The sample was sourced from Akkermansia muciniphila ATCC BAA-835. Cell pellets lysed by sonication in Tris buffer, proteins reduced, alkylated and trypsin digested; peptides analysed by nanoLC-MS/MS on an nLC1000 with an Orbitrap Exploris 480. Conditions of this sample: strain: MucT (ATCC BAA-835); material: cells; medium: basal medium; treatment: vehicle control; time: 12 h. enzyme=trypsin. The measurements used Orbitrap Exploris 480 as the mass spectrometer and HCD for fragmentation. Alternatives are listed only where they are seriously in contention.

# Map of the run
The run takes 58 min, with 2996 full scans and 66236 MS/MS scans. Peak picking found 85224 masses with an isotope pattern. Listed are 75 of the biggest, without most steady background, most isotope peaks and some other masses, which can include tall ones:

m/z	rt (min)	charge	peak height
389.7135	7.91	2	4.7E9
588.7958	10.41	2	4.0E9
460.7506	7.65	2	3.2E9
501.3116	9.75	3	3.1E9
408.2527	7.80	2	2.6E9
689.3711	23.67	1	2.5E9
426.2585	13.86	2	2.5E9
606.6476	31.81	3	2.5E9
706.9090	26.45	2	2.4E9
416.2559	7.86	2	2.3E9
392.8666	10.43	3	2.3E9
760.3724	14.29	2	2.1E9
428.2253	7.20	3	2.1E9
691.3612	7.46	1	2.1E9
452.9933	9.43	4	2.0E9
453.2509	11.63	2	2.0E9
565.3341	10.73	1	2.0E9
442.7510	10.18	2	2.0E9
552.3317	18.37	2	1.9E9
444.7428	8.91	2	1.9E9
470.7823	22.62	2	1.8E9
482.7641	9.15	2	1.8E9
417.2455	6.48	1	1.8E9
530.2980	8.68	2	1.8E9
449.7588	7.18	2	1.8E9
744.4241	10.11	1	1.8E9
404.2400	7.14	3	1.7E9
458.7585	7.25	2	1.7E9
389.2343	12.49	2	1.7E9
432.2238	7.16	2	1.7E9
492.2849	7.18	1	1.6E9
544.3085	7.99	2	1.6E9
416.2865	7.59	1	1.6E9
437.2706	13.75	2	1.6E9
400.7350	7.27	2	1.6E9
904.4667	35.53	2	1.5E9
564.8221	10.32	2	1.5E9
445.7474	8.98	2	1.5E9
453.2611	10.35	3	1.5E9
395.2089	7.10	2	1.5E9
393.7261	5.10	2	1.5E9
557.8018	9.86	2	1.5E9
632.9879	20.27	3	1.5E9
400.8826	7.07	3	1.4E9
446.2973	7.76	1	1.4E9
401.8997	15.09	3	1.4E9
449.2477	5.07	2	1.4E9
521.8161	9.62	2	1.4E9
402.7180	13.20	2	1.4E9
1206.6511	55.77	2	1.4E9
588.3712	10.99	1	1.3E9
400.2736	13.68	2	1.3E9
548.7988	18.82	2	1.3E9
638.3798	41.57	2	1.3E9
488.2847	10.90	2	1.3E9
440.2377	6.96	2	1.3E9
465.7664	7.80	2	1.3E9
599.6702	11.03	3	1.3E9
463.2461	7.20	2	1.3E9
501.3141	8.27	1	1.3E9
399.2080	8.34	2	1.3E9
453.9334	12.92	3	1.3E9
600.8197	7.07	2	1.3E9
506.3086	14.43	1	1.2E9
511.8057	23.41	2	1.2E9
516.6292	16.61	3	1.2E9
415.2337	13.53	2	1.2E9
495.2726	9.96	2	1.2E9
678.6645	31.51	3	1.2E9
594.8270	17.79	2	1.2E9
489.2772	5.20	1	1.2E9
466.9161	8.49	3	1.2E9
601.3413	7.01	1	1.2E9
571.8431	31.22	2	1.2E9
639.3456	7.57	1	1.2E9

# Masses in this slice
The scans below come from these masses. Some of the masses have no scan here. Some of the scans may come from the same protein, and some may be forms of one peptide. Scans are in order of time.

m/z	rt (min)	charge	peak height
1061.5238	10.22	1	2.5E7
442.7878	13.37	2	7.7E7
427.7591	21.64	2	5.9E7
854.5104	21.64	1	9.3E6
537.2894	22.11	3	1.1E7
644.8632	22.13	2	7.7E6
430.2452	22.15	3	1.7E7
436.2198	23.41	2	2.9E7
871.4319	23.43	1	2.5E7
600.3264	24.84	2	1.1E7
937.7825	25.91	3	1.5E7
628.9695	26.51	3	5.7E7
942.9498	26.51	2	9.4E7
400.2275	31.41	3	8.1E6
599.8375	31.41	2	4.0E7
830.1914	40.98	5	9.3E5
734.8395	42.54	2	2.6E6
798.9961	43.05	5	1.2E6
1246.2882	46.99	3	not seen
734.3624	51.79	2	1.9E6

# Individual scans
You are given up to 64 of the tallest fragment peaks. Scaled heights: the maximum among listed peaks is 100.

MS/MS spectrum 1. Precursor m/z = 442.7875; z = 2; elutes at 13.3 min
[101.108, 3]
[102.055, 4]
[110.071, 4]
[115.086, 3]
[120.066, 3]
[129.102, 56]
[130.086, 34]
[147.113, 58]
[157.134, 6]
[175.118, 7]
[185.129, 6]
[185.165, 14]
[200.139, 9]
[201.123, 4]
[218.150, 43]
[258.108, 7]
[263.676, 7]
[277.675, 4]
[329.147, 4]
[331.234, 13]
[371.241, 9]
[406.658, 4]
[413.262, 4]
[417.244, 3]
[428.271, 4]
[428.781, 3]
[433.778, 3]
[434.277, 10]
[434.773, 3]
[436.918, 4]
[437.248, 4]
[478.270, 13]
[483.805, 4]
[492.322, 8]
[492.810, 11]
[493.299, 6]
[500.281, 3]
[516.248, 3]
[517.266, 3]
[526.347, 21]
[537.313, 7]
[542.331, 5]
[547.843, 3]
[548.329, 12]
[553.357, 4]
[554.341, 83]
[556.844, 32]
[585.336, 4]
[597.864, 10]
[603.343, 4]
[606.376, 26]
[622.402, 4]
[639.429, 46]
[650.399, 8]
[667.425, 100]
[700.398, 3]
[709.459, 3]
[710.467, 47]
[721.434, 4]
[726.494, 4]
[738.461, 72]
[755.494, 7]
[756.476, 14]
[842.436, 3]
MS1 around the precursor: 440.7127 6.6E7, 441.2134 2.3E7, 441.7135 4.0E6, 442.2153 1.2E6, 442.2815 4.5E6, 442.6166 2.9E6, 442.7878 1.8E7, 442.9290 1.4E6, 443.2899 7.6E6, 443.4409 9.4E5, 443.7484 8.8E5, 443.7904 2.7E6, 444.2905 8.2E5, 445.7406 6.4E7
Interpretation: RLNGILAK
Match confidence: 90%
Source protein: ATP-dependent Clp protease proteolytic subunit (clpP, B2UQZ2)
Fragment ions:
y(1): 147.113
y(2): 218.150
y(3): 331.234
b(5): 554.341
b(5)++: 277.675
b(6): 667.425
b(7): 738.461
y(1)-H2O: 129.102
y(1)-NH3: 130.086
y(2)-H2O: 200.139
y(2)-NH3: 201.123
b(5)-NH3: 537.313
b(6)-NH3: 650.399
b(7)-NH3: 721.434
a(5): 526.347
a(6): 639.429
a(7): 710.467
parent-H2O++: 433.778
parent-NH3++: 434.277
internal LA-CO: 157.134
internal LA: 185.129
imm(K): 101.108

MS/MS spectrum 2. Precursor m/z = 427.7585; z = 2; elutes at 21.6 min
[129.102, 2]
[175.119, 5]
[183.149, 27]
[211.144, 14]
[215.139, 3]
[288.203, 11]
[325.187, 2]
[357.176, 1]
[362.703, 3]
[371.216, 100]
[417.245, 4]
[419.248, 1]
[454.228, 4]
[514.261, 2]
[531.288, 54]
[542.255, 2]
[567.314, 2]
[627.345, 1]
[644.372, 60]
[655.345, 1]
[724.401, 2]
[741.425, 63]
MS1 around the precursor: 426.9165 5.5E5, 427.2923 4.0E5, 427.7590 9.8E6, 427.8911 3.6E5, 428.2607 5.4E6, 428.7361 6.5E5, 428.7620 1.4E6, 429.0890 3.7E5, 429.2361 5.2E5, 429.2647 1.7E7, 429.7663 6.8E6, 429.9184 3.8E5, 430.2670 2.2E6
Interpretation: IPLNELR
Match confidence: 99%
Source protein: DOMON-like domain-containing protein (Amuc_1467, B2UL16)
Fragment ions:
y(1): 175.119
y(2): 288.203
y(3): 417.245
y(4): 531.288
y(5): 644.372
y(6): 741.425
y(6)++: 371.216
b(2): 211.144
b(5): 567.314
y(4)-NH3: 514.261
y(5)-NH3: 627.345
y(6)-NH3: 724.401
y(6)-NH3++: 362.703
a(2): 183.149
parent-NH3++: 419.248
internal PLN: 325.187
internal LNE: 357.176
internal PLNE: 454.228

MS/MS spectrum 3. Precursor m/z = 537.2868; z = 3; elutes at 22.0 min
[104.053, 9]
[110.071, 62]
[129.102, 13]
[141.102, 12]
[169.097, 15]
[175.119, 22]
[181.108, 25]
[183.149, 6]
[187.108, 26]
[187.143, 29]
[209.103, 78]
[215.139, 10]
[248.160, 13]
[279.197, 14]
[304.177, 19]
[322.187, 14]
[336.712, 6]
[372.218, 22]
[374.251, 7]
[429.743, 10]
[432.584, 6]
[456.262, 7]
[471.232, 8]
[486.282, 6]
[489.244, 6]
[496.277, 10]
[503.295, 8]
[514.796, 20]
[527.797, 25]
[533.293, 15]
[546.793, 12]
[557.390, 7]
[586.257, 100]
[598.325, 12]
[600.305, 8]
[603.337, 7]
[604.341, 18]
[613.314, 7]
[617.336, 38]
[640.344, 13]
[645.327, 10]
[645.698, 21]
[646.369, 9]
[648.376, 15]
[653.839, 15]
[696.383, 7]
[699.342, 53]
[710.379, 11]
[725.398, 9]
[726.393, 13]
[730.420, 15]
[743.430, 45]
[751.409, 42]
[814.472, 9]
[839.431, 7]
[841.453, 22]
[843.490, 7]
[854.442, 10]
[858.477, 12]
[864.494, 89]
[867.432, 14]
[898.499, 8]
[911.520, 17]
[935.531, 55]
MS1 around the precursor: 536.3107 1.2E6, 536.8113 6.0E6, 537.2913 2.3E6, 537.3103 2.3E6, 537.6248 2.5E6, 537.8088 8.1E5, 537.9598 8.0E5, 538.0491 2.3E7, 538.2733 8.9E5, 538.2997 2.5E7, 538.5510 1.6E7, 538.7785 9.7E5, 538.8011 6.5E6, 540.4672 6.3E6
Interpretation: RANEDIPAPLAVDTK
Match confidence: 90%
Source protein: DOMON-like domain-containing protein (Amuc_1467, B2UL16)
Fragment ions:
y(2): 248.160
y(5): 533.293
y(7): 743.430
y(7)++: 372.218
y(8): 814.472
y(9): 911.520
y(9)++: 456.262
b(4): 471.232
b(5): 586.257
b(6): 699.342
b(8): 867.432
y(1)-H2O: 129.102
a(8): 839.431
internal PLAVD: 496.277
Probably mixed in: DVPREEKPAVGQLLNEARK, charge 4, m/z 538.05; its peaks: y(3) 374.251, y(4) 503.295, y(5) 617.336, y(6) 730.420, b(7) 854.442

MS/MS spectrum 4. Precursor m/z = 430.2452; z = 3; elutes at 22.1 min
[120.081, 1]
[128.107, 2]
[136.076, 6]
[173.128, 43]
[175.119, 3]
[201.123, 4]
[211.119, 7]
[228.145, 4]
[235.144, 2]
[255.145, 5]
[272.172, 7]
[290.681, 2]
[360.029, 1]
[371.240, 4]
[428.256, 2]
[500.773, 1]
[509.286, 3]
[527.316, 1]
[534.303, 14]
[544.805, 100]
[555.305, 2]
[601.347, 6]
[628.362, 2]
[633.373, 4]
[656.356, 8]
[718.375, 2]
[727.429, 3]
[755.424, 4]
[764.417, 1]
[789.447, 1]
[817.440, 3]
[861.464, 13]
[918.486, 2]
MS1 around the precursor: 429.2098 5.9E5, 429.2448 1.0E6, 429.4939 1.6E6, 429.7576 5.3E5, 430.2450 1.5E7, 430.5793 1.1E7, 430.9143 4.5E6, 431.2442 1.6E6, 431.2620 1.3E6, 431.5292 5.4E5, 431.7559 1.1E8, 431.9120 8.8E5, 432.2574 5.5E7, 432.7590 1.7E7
Interpretation: SIARPMVYVPR
Match confidence: 99%
Source protein: Uncharacterized protein (Amuc_1455, B2UL04)
Fragment ions:
y(1): 175.119
y(2): 272.172
y(3): 371.240
y(4): 534.303
y(5): 633.373
y(6): 764.417
y(7): 861.464
y(9)++: 544.805
y(10)++: 601.347
b(2): 201.123
b(6): 656.356
b(7): 755.424
b(8): 918.486
b(9)++: 509.286
y(2)-NH3: 255.145
b(9)-NH3++: 500.773
a(2): 173.128
a(6): 628.362
a(7): 727.429
internal AR: 228.145
imm(Y): 136.076

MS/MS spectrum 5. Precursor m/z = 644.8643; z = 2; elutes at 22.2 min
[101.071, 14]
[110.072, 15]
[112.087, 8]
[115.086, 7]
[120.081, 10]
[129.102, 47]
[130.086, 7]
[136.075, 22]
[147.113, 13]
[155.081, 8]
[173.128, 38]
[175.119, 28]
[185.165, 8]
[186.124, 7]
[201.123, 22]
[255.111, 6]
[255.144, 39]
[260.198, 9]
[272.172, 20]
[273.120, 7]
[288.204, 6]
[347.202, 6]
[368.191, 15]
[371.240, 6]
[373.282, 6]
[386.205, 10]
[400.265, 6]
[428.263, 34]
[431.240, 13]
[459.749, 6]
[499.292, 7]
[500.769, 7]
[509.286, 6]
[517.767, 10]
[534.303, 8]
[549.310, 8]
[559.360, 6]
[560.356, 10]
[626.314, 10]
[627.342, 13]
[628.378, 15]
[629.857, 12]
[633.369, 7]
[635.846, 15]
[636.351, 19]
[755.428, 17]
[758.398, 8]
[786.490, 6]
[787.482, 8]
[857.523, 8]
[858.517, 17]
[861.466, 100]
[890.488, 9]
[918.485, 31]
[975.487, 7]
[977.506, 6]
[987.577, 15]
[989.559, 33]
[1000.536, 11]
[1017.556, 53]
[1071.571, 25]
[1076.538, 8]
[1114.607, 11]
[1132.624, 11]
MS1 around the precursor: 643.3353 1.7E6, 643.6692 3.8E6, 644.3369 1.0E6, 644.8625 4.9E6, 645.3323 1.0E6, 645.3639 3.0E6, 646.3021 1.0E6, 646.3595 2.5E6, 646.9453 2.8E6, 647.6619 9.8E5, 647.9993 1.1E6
The same neutral mass as scan 4, at another charge and at about the same time. Recurring here: scan 4's b(8), b(9)++, y(1), y(2), y(3), y(4), y(5) and y(7).
Interpretation: SIARPMVYVPR
Match confidence: 99%
Source protein: Uncharacterized protein (Amuc_1455, B2UL04)
Fragment ions:
y(1): 175.119
y(2): 272.172
y(3): 371.240
y(4): 534.303
y(5): 633.369
y(7): 861.466
y(7)++: 431.240
b(2): 201.123
b(4): 428.263
b(7): 755.428
b(8): 918.485
b(8)++: 459.749
b(9): 1017.556
b(9)++: 509.286
b(10): 1114.607
y(2)-NH3: 255.144
y(9)-NH3: 1071.571
b(9)-NH3: 1000.536
b(9)-NH3++: 500.769
a(2): 173.128
a(4): 400.265
a(8): 890.488
a(9): 989.559
parent-NH3++: 636.351
imm(R-NH3): 112.087
imm(Y): 136.075

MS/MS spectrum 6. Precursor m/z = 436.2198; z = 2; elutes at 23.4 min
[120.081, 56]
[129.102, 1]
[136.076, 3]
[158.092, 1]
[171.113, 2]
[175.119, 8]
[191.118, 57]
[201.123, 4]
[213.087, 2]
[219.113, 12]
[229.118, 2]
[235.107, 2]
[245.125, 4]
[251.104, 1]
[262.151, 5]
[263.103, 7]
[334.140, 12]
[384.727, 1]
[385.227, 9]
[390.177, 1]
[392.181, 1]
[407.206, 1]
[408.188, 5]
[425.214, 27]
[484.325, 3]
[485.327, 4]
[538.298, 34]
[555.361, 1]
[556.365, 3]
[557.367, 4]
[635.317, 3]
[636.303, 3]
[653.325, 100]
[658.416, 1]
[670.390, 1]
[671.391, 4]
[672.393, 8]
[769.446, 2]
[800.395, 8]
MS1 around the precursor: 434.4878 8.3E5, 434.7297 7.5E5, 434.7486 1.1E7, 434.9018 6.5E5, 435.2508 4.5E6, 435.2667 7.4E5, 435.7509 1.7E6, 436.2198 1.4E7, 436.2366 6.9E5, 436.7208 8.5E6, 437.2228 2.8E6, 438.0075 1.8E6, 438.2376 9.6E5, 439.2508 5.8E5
Interpretation: AFDIYSR
Match confidence: 99%
Source protein: ATP-dependent Clp protease proteolytic subunit (clpP, B2UQZ2)
Fragment ions:
y(1): 175.119
y(2): 262.151
y(3): 425.214
y(4): 538.298
y(5): 653.325
y(6): 800.395
b(2): 219.113
b(3): 334.140
y(1)-NH3: 158.092
y(2)-NH3: 245.125
y(3)-H2O: 407.206
y(3)-NH3: 408.188
y(5)-H2O: 635.317
y(5)-NH3: 636.303
a(2): 191.118
internal DI-CO: 201.123
internal DI: 229.118
internal FD-CO: 235.107
internal YS: 251.104
internal FD: 263.103
internal DIY: 392.181
imm(F): 120.081
imm(Y): 136.076

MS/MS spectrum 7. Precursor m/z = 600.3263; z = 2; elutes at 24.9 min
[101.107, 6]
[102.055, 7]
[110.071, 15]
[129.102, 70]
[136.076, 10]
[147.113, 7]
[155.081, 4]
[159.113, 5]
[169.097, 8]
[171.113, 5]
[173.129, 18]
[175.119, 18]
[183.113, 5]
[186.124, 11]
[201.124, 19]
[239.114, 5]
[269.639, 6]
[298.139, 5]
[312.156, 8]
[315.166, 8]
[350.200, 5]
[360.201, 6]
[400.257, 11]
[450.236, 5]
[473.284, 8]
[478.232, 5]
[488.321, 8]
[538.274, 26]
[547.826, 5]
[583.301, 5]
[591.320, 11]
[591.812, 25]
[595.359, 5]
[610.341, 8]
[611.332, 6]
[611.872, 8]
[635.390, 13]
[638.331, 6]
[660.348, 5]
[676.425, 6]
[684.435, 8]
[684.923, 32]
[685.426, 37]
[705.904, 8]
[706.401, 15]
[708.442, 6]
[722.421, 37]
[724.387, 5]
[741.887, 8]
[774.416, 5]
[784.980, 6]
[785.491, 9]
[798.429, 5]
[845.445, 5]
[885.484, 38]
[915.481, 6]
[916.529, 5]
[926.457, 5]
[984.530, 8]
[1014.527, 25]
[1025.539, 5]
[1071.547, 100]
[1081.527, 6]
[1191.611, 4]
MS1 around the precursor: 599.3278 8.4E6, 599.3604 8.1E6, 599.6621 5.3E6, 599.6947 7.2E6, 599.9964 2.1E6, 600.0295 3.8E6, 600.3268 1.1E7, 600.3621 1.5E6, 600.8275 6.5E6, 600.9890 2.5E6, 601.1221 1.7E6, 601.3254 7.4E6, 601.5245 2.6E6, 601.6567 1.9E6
Interpretation: KGEYSFTLVR
Match confidence: 99%
Source protein: Uncharacterized protein (Amuc_1455, B2UL04)
Fragment ions:
y(1): 175.119
y(4): 488.321
y(5): 635.390
y(6): 722.421
y(7): 885.484
y(8): 1014.527
y(9): 1071.547
b(2): 186.124
b(3): 315.166
b(4): 478.232
b(8): 926.457
b(9): 1025.539
b(2)-NH3: 169.097
b(3)-NH3: 298.139
a(1): 101.107
a(4): 450.236
parent-H2O++: 591.320
parent-NH3++: 591.812
imm(E): 102.055
imm(Y): 136.076

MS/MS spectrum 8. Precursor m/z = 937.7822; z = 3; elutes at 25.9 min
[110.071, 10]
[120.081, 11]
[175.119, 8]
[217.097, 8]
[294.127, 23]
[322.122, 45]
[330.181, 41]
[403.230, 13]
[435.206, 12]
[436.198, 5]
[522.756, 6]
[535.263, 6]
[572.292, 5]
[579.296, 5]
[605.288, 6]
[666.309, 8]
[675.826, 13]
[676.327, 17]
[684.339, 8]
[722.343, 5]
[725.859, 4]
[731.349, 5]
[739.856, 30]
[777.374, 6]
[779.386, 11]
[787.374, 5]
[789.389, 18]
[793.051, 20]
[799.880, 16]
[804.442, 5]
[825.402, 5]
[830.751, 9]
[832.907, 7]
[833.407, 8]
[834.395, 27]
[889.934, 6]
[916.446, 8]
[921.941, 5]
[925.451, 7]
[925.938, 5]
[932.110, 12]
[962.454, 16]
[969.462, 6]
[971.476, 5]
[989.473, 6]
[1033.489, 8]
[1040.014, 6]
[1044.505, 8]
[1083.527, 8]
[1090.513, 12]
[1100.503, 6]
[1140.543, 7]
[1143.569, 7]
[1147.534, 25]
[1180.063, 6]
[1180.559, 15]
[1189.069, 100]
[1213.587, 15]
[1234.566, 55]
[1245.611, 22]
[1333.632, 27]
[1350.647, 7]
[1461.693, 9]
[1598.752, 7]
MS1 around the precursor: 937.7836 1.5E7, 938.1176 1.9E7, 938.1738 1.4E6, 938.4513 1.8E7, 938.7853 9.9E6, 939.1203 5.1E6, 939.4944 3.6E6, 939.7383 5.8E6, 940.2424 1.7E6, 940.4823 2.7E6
Interpretation: FC[+71.0371]LPNSHVMIHQVSGGAQGTASDVER
Match confidence: 75%
Source protein: ATP-dependent Clp protease proteolytic subunit (clpP, B2UQZ2), if the peptide is right
Fragment ions:
y(1): 175.119
y(3): 403.230
y(5): 605.288
y(6): 676.327
y(7): 777.374
y(8): 834.395
y(9): 962.454
y(10): 1033.489
y(11): 1090.513
y(12): 1147.534
y(13): 1234.566
y(14): 1333.632
y(15): 1461.693
y(15)++: 731.349
y(16): 1598.752
y(16)++: 799.880
y(18)++: 921.941
y(19)++: 971.476
y(20)++: 1040.014
y(21)++: 1083.527
y(22)++: 1140.543
y(23)++: 1189.069
y(23)+++: 793.051
y(24)++: 1245.611
b(2): 322.122
b(3): 435.206
b(8): 969.462
b(9): 1100.503
b(10): 1213.587
b(11): 1350.647
b(11)++: 675.826
b(12)++: 739.856
b(13)++: 789.389
b(14)++: 832.907
b(16)++: 889.934
b(17)++: 925.451
b(18)++: 989.473
y(15)-H2O++: 722.343
y(23)-H2O++: 1180.063
y(23)-NH3++: 1180.559
b(17)-H2O++: 916.446
a(2): 294.127
parent-NH3+++: 932.110
internal PNSHV: 535.263
imm(H): 110.071
imm(F): 120.081
b(14)++ M+1: 833.407

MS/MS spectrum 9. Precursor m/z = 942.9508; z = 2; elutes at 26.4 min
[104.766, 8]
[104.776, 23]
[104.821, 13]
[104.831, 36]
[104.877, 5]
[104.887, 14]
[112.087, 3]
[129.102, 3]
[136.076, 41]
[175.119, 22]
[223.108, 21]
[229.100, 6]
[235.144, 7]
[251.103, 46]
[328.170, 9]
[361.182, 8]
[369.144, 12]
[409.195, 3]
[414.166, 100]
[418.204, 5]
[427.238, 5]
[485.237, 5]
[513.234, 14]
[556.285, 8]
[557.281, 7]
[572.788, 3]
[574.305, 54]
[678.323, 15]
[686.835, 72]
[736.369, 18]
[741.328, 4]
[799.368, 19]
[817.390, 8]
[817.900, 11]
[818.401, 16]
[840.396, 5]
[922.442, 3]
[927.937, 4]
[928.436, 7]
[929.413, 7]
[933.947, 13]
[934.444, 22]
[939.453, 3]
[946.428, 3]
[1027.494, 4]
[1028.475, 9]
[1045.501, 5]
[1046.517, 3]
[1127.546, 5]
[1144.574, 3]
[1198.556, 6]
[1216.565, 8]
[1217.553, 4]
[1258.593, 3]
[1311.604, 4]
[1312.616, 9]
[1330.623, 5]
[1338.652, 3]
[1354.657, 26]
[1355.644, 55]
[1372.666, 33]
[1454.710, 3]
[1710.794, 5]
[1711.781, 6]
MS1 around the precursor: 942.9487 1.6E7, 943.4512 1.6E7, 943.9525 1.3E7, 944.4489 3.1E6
Interpretation: SYYVPMVVEQDGRGER
Match confidence: 99%
Source protein: ATP-dependent Clp protease proteolytic subunit (clpP, B2UQZ2)
Fragment ions:
y(1): 175.119
y(3): 361.182
y(5): 574.305
y(7): 817.390
y(8): 946.428
y(9): 1045.501
y(10): 1144.574
y(10)++: 572.788
y(12): 1372.666
y(12)++: 686.835
y(13)++: 736.369
y(14)++: 817.900
b(2): 251.103
b(3): 414.166
b(4): 513.234
b(6): 741.328
b(7): 840.396
y(5)-NH3: 557.281
y(8)-NH3: 929.413
y(9)-H2O: 1027.494
y(9)-NH3: 1028.475
y(10)-NH3: 1127.546
y(11)-NH3: 1258.593
y(12)-H2O: 1354.657
y(12)-NH3: 1355.644
y(12)-NH3++: 678.323
y(13)-NH3: 1454.710
a(2): 223.108
a(4): 485.237
parent-H2O++: 933.947
parent-NH3++: 934.444
internal PM: 229.100
internal VPM: 328.170
internal VPMV: 427.238
imm(R-NH3): 112.087
imm(Y): 136.076
y(14)++ M+1: 818.401

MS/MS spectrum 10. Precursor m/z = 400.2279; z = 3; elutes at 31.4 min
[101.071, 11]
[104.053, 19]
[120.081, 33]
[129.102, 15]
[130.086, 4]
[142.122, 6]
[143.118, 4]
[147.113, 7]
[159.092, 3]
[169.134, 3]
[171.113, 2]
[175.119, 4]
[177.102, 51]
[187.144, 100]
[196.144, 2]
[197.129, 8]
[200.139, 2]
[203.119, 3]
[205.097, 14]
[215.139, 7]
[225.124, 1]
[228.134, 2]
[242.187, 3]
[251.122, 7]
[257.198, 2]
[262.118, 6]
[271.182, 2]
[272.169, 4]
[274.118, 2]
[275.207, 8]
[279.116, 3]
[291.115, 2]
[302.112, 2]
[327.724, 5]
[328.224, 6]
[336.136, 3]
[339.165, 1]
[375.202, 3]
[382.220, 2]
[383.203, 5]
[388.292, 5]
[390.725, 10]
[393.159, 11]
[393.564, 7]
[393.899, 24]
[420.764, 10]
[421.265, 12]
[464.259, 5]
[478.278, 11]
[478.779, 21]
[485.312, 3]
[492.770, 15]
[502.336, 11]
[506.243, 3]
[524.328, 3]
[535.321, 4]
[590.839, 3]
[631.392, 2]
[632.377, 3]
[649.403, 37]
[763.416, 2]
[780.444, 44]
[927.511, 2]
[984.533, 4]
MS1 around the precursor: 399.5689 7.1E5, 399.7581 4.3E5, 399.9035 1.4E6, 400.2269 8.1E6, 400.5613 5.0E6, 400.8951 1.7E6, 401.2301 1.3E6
Interpretation: TIGFMFNLKK
Match confidence: 99%
Source protein: ATP-dependent Clp protease proteolytic subunit (clpP, B2UQZ2)
Fragment ions:
y(1): 147.113
y(2): 275.207
y(3): 388.292
y(4): 502.336
y(5): 649.403
y(6): 780.444
y(6)++: 390.725
y(7): 927.511
y(7)++: 464.259
y(8): 984.533
y(8)++: 492.770
b(2): 215.139
y(1)-H2O: 129.102
y(1)-NH3: 130.086
y(2)-H2O: 257.198
y(4)-NH3: 485.312
y(5)-NH3: 632.377
y(6)-NH3: 763.416
b(2)-H2O: 197.129
a(2): 187.144
internal IG-CO: 143.118
internal IG: 171.113
internal GF-CO: 177.102
internal NL-CO: 200.139
internal GF: 205.097
internal NL: 228.134
internal LK: 242.187
internal FM-CO: 251.122
internal FN: 262.118
internal FM: 279.116
internal GFM: 336.136
internal FNL: 375.202
internal MFN: 393.159
internal MFNL: 506.243
imm(M): 104.053
imm(F): 120.081

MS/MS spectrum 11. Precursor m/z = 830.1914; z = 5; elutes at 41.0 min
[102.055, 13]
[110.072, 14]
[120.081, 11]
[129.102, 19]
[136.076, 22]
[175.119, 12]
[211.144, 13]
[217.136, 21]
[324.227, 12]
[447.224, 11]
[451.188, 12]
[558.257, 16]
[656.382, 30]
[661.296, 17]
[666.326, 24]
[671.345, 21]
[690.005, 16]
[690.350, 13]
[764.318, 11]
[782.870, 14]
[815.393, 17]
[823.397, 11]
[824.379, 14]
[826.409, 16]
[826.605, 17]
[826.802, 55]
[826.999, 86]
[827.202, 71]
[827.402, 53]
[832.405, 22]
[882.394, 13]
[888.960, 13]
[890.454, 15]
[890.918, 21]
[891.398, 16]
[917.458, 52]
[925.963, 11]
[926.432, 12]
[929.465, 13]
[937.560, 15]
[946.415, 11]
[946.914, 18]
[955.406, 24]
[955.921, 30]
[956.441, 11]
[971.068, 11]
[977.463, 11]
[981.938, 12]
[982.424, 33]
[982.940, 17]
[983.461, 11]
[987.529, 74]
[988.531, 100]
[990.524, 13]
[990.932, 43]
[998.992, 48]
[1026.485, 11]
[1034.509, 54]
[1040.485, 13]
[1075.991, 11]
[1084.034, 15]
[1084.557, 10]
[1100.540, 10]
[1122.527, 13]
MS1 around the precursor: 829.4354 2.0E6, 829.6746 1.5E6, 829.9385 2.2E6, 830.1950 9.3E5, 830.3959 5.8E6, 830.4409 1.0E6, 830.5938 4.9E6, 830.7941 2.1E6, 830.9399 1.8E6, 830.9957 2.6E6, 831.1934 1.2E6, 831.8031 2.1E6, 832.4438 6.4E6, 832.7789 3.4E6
Interpretation: QIEKDADRDNYMTAEEAVAYGLVDKVLAHHSDDQGDK
Match confidence: 90%
Source protein: ATP-dependent Clp protease proteolytic subunit (clpP, B2UQZ2)
Fragment ions:
y(4): 447.224
y(7): 764.318
y(8)++: 451.188
y(14)++: 782.870
y(15)++: 832.405
y(16)++: 888.960
y(17)++: 917.458
y(18)++: 998.992
y(18)+++: 666.326
y(19)++: 1034.509
y(19)+++: 690.005
y(20)++: 1084.034
b(16)++: 955.406
b(17)++: 990.932
b(18)++: 1040.485
b(19)++: 1075.991
y(1)-H2O: 129.102
y(15)-H2O++: 823.397
b(15)-NH3++: 882.394
b(16)-H2O++: 946.415
b(16)-NH3++: 946.914
b(17)-H2O++: 981.938
b(17)-NH3++: 982.424
parent-H2O^5: 826.605
parent-NH3^5: 826.802
imm(E): 102.055
imm(H): 110.072
imm(Y): 136.076
parent-NH3^5 M+1: 826.999
parent-NH3^5 M+2: 827.202
parent-NH3^5 M+3: 827.402

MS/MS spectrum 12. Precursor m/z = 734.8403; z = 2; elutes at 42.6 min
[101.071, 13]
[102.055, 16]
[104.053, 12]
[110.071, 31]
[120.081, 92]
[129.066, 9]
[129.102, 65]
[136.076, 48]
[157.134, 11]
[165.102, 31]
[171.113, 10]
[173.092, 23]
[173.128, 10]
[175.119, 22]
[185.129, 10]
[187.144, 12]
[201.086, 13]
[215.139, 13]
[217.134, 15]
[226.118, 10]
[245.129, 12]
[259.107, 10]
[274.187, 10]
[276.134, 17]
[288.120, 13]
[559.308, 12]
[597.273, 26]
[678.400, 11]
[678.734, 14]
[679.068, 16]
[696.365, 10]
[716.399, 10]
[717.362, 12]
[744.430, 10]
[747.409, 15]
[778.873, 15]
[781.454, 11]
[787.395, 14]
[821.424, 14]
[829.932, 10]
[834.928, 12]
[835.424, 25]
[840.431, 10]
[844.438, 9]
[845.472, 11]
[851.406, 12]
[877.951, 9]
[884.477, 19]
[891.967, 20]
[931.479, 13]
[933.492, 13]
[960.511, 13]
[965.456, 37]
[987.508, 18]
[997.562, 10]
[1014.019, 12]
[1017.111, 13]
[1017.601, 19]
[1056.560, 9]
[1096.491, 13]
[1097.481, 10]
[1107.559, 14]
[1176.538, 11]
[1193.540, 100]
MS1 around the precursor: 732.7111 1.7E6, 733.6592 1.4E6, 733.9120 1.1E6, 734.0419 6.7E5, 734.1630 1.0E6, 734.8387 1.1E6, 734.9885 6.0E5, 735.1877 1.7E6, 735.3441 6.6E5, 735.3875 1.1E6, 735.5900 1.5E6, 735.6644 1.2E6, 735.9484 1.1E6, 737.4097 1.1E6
Interpretation: FQPMNWEDFVR
Match confidence: 99%
Source protein: Uncharacterized protein (Amuc_1455, B2UL04)
Fragment ions:
y(1): 175.119
y(2): 274.187
y(6): 851.406
y(7): 965.456
y(8): 1096.491
y(9): 1193.540
y(9)++: 597.273
b(2): 276.134
b(2)-NH3: 259.107
imm(Q): 101.071
imm(E): 102.055
imm(M): 104.053
imm(F): 120.081

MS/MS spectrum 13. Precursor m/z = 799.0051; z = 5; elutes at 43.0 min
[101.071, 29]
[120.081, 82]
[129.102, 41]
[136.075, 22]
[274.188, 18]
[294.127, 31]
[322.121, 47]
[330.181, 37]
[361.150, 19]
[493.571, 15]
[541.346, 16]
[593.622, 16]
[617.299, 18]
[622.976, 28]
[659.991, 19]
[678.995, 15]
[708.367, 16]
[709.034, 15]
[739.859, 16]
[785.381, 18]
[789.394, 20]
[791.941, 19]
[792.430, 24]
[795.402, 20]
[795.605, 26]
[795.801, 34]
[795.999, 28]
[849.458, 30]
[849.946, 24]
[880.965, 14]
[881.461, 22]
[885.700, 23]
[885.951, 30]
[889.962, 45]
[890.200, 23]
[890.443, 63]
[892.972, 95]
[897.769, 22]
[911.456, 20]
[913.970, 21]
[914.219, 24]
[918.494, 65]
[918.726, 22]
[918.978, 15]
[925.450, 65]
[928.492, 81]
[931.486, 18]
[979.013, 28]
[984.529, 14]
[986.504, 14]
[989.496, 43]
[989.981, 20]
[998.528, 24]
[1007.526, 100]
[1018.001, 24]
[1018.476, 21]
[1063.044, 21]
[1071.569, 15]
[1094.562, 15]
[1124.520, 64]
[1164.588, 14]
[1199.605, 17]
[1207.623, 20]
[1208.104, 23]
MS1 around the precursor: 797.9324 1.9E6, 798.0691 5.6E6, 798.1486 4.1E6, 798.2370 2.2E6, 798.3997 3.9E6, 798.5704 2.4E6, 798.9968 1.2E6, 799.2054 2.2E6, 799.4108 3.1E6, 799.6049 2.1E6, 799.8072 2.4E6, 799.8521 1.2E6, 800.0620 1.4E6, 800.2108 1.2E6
Interpretation: FC[+71.0371]LPNSHVMIHQVSGGAQGTASDVERTIGFMFNLKK
Match confidence: 40%
Source protein: ATP-dependent Clp protease proteolytic subunit (clpP, B2UQZ2), if the peptide is right
Fragment ions:
y(8): 984.529
y(13)++: 791.941
y(14)++: 849.458
y(15)++: 892.972
y(16)++: 928.492
y(17)++: 979.013
y(18)++: 1007.526
y(19)++: 1071.569
y(23)++: 1207.623
b(2): 322.121
b(12)++: 739.859
b(12)+++: 493.571
b(13)++: 789.394
b(16)+++: 593.622
b(17)++: 925.450
b(17)+++: 617.299
b(18)+++: 659.991
b(19)++: 1018.001
b(19)+++: 678.995
y(1)-H2O: 129.102
y(18)-H2O++: 998.528
y(19)-NH3++: 1063.044
a(2): 294.127
parent-H2O^5: 795.402
parent-NH3^5: 795.605
imm(Q): 101.071
imm(F): 120.081
parent-NH3^5 M+1: 795.801
parent-NH3^5 M+2: 795.999

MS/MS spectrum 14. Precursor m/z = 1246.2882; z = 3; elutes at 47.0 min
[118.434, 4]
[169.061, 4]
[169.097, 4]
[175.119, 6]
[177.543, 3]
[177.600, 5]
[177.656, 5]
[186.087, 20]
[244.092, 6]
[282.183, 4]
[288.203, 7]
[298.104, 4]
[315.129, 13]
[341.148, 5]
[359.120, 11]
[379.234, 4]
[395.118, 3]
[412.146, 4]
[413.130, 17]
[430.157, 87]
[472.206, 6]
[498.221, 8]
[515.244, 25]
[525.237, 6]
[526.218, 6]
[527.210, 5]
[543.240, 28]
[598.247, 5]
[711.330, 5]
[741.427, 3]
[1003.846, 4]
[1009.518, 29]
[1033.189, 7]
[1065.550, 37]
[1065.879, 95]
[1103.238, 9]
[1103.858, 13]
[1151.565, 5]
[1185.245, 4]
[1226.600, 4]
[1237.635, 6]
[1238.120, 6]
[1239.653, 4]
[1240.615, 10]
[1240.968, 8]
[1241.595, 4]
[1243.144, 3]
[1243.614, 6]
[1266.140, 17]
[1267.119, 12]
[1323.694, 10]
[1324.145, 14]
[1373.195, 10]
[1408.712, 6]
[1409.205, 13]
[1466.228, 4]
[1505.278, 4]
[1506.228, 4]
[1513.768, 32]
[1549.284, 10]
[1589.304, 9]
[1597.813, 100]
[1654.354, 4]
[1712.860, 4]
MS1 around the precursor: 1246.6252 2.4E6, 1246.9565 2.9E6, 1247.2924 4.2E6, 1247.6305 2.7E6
Interpretation: ANEDIPAPLAVDTKCILT[-18.0106]DEGWCAM[+15.9949]ARIPLNELR
Match confidence: 20%
Alternative assignments: ANEDIPAPLAVDTKCILTDE[-18.0106]GWCAM[+15.9949]ARIPLNELR [10%]; ANEDIPAPLAVDTKCILTD[-18.0106]EGWCAM[+15.9949]ARIPLNELR [5%]
These differ only in where the modification sits.
Source protein: DOMON-like domain-containing protein (Amuc_1467, B2UL16), if the peptide is right
Fragment ions (top candidate):
y(1): 175.119
y(2): 288.203
y(6): 741.427
y(20)++: 1151.565
y(22)++: 1266.140
y(25)++: 1408.712
y(27)++: 1513.768
y(28)++: 1549.284
y(29)++: 1597.813
y(30)++: 1654.354
b(2): 186.087
b(3): 315.129
b(4): 430.157
b(5): 543.240
b(7): 711.330
y(29)-NH3++: 1589.304
b(2)-NH3: 169.061
b(3)-NH3: 298.104
b(4)-H2O: 412.146
b(4)-NH3: 413.130
b(5)-NH3: 526.218
a(5): 515.244
parent-NH3+++: 1240.615
internal PA: 169.097
internal NE: 244.092
internal IPA: 282.183
internal NED: 359.120
internal IPAP: 379.234
internal NEDI: 472.206
y(25)++ M+1: 1409.205

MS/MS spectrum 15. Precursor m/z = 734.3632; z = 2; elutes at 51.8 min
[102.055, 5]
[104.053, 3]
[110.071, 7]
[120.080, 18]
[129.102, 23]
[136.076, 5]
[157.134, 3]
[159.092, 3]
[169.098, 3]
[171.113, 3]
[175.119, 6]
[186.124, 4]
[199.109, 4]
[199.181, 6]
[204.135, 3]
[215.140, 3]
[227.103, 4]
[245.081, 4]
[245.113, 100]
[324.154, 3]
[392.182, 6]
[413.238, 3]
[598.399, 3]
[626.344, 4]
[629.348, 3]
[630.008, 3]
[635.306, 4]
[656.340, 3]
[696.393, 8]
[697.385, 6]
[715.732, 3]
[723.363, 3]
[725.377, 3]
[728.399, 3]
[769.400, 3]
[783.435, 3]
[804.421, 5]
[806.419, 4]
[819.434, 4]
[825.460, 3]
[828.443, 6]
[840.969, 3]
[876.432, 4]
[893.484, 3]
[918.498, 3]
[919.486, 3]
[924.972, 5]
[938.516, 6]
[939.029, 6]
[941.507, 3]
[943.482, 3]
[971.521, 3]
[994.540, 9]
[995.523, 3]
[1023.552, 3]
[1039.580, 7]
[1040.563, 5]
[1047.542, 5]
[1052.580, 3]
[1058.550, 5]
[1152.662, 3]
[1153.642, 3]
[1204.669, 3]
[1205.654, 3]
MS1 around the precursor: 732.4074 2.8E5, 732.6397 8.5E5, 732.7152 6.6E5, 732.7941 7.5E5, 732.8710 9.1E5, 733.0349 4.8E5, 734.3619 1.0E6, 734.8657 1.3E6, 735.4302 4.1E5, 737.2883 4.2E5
Interpretation: LLGEGWYGLSFPE
Match confidence: 85%
Source protein: Uncharacterized protein (Amuc_1455, B2UL04)
Fragment ions:
y(2): 245.113
y(3): 392.182
b(4): 413.238
b(6): 656.340
b(8): 876.432
y(2)-H2O: 227.103
a(2): 199.181
internal LG: 171.113
imm(E): 102.055
imm(F): 120.080
imm(Y): 136.076
imm(W): 159.092

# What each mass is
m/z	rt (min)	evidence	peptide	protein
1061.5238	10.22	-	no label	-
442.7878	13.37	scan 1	RLNGILAK	clpP
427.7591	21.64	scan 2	IPLNELR	DOMON-like domain-containing protein (B2UL16)
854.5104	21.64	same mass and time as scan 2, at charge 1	IPLNELR	DOMON-like domain-containing protein (B2UL16)
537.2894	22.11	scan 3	RANEDIPAPLAVDTK	DOMON-like domain-containing protein (B2UL16)
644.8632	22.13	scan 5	SIARPMVYVPR	Uncharacterized protein (B2UL04)
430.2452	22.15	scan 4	SIARPMVYVPR	Uncharacterized protein (B2UL04)
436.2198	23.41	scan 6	AFDIYSR	clpP
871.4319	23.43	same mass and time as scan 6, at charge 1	AFDIYSR	clpP
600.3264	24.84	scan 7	KGEYSFTLVR	Uncharacterized protein (B2UL04)
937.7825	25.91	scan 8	FC[+71.0371]LPNSHVMIHQVSGGAQGTASDVER (uncertain)	clpP, if the peptide is right
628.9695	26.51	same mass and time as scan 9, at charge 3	SYYVPMVVEQDGRGER	clpP
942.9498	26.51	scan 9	SYYVPMVVEQDGRGER	clpP
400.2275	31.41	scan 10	TIGFMFNLKK	clpP
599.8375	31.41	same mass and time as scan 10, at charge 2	TIGFMFNLKK	clpP
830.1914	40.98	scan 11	QIEKDADRDNYMTAEEAVAYGLVDKVLAHHSDDQGDK	clpP
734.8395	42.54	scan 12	FQPMNWEDFVR	Uncharacterized protein (B2UL04)
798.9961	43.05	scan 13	FC[+71.0371]LPNSHVMIHQVSGGAQGTASDVERTIGFMFNLKK (only a guess)	clpP, if the peptide is right
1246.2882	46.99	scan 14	ANEDIPAPLAVDTKCILT[-18.0106]DEGWCAM[+15.9949]ARIPLNELR (only a guess)	DOMON-like domain-containing protein (B2UL16), if the peptide is right
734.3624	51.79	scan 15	LLGEGWYGLSFPE	Uncharacterized protein (B2UL04)

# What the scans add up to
- Scans 1, 6, 9, 10 and 11: 5 peptides of ATP-dependent Clp protease proteolytic subunit (clpP, B2UQZ2). These scans cover residues 14-36, 152-169 and 177-213 of its 218 residues. Scans 8 and 13 may belong here too.
- Scans 2 and 3: 2 peptides of DOMON-like domain-containing protein (Amuc_1467, B2UL16). These scans cover residues 113-127 and 141-147 of its 194 residues. Scan 14 may belong here too.
- Scans 4, 5, 7, 12 and 15: 4 peptides of Uncharacterized protein (Amuc_1455, B2UL04). These scans cover residues 204-214, 255-265 and 315-337 of its 337 residues.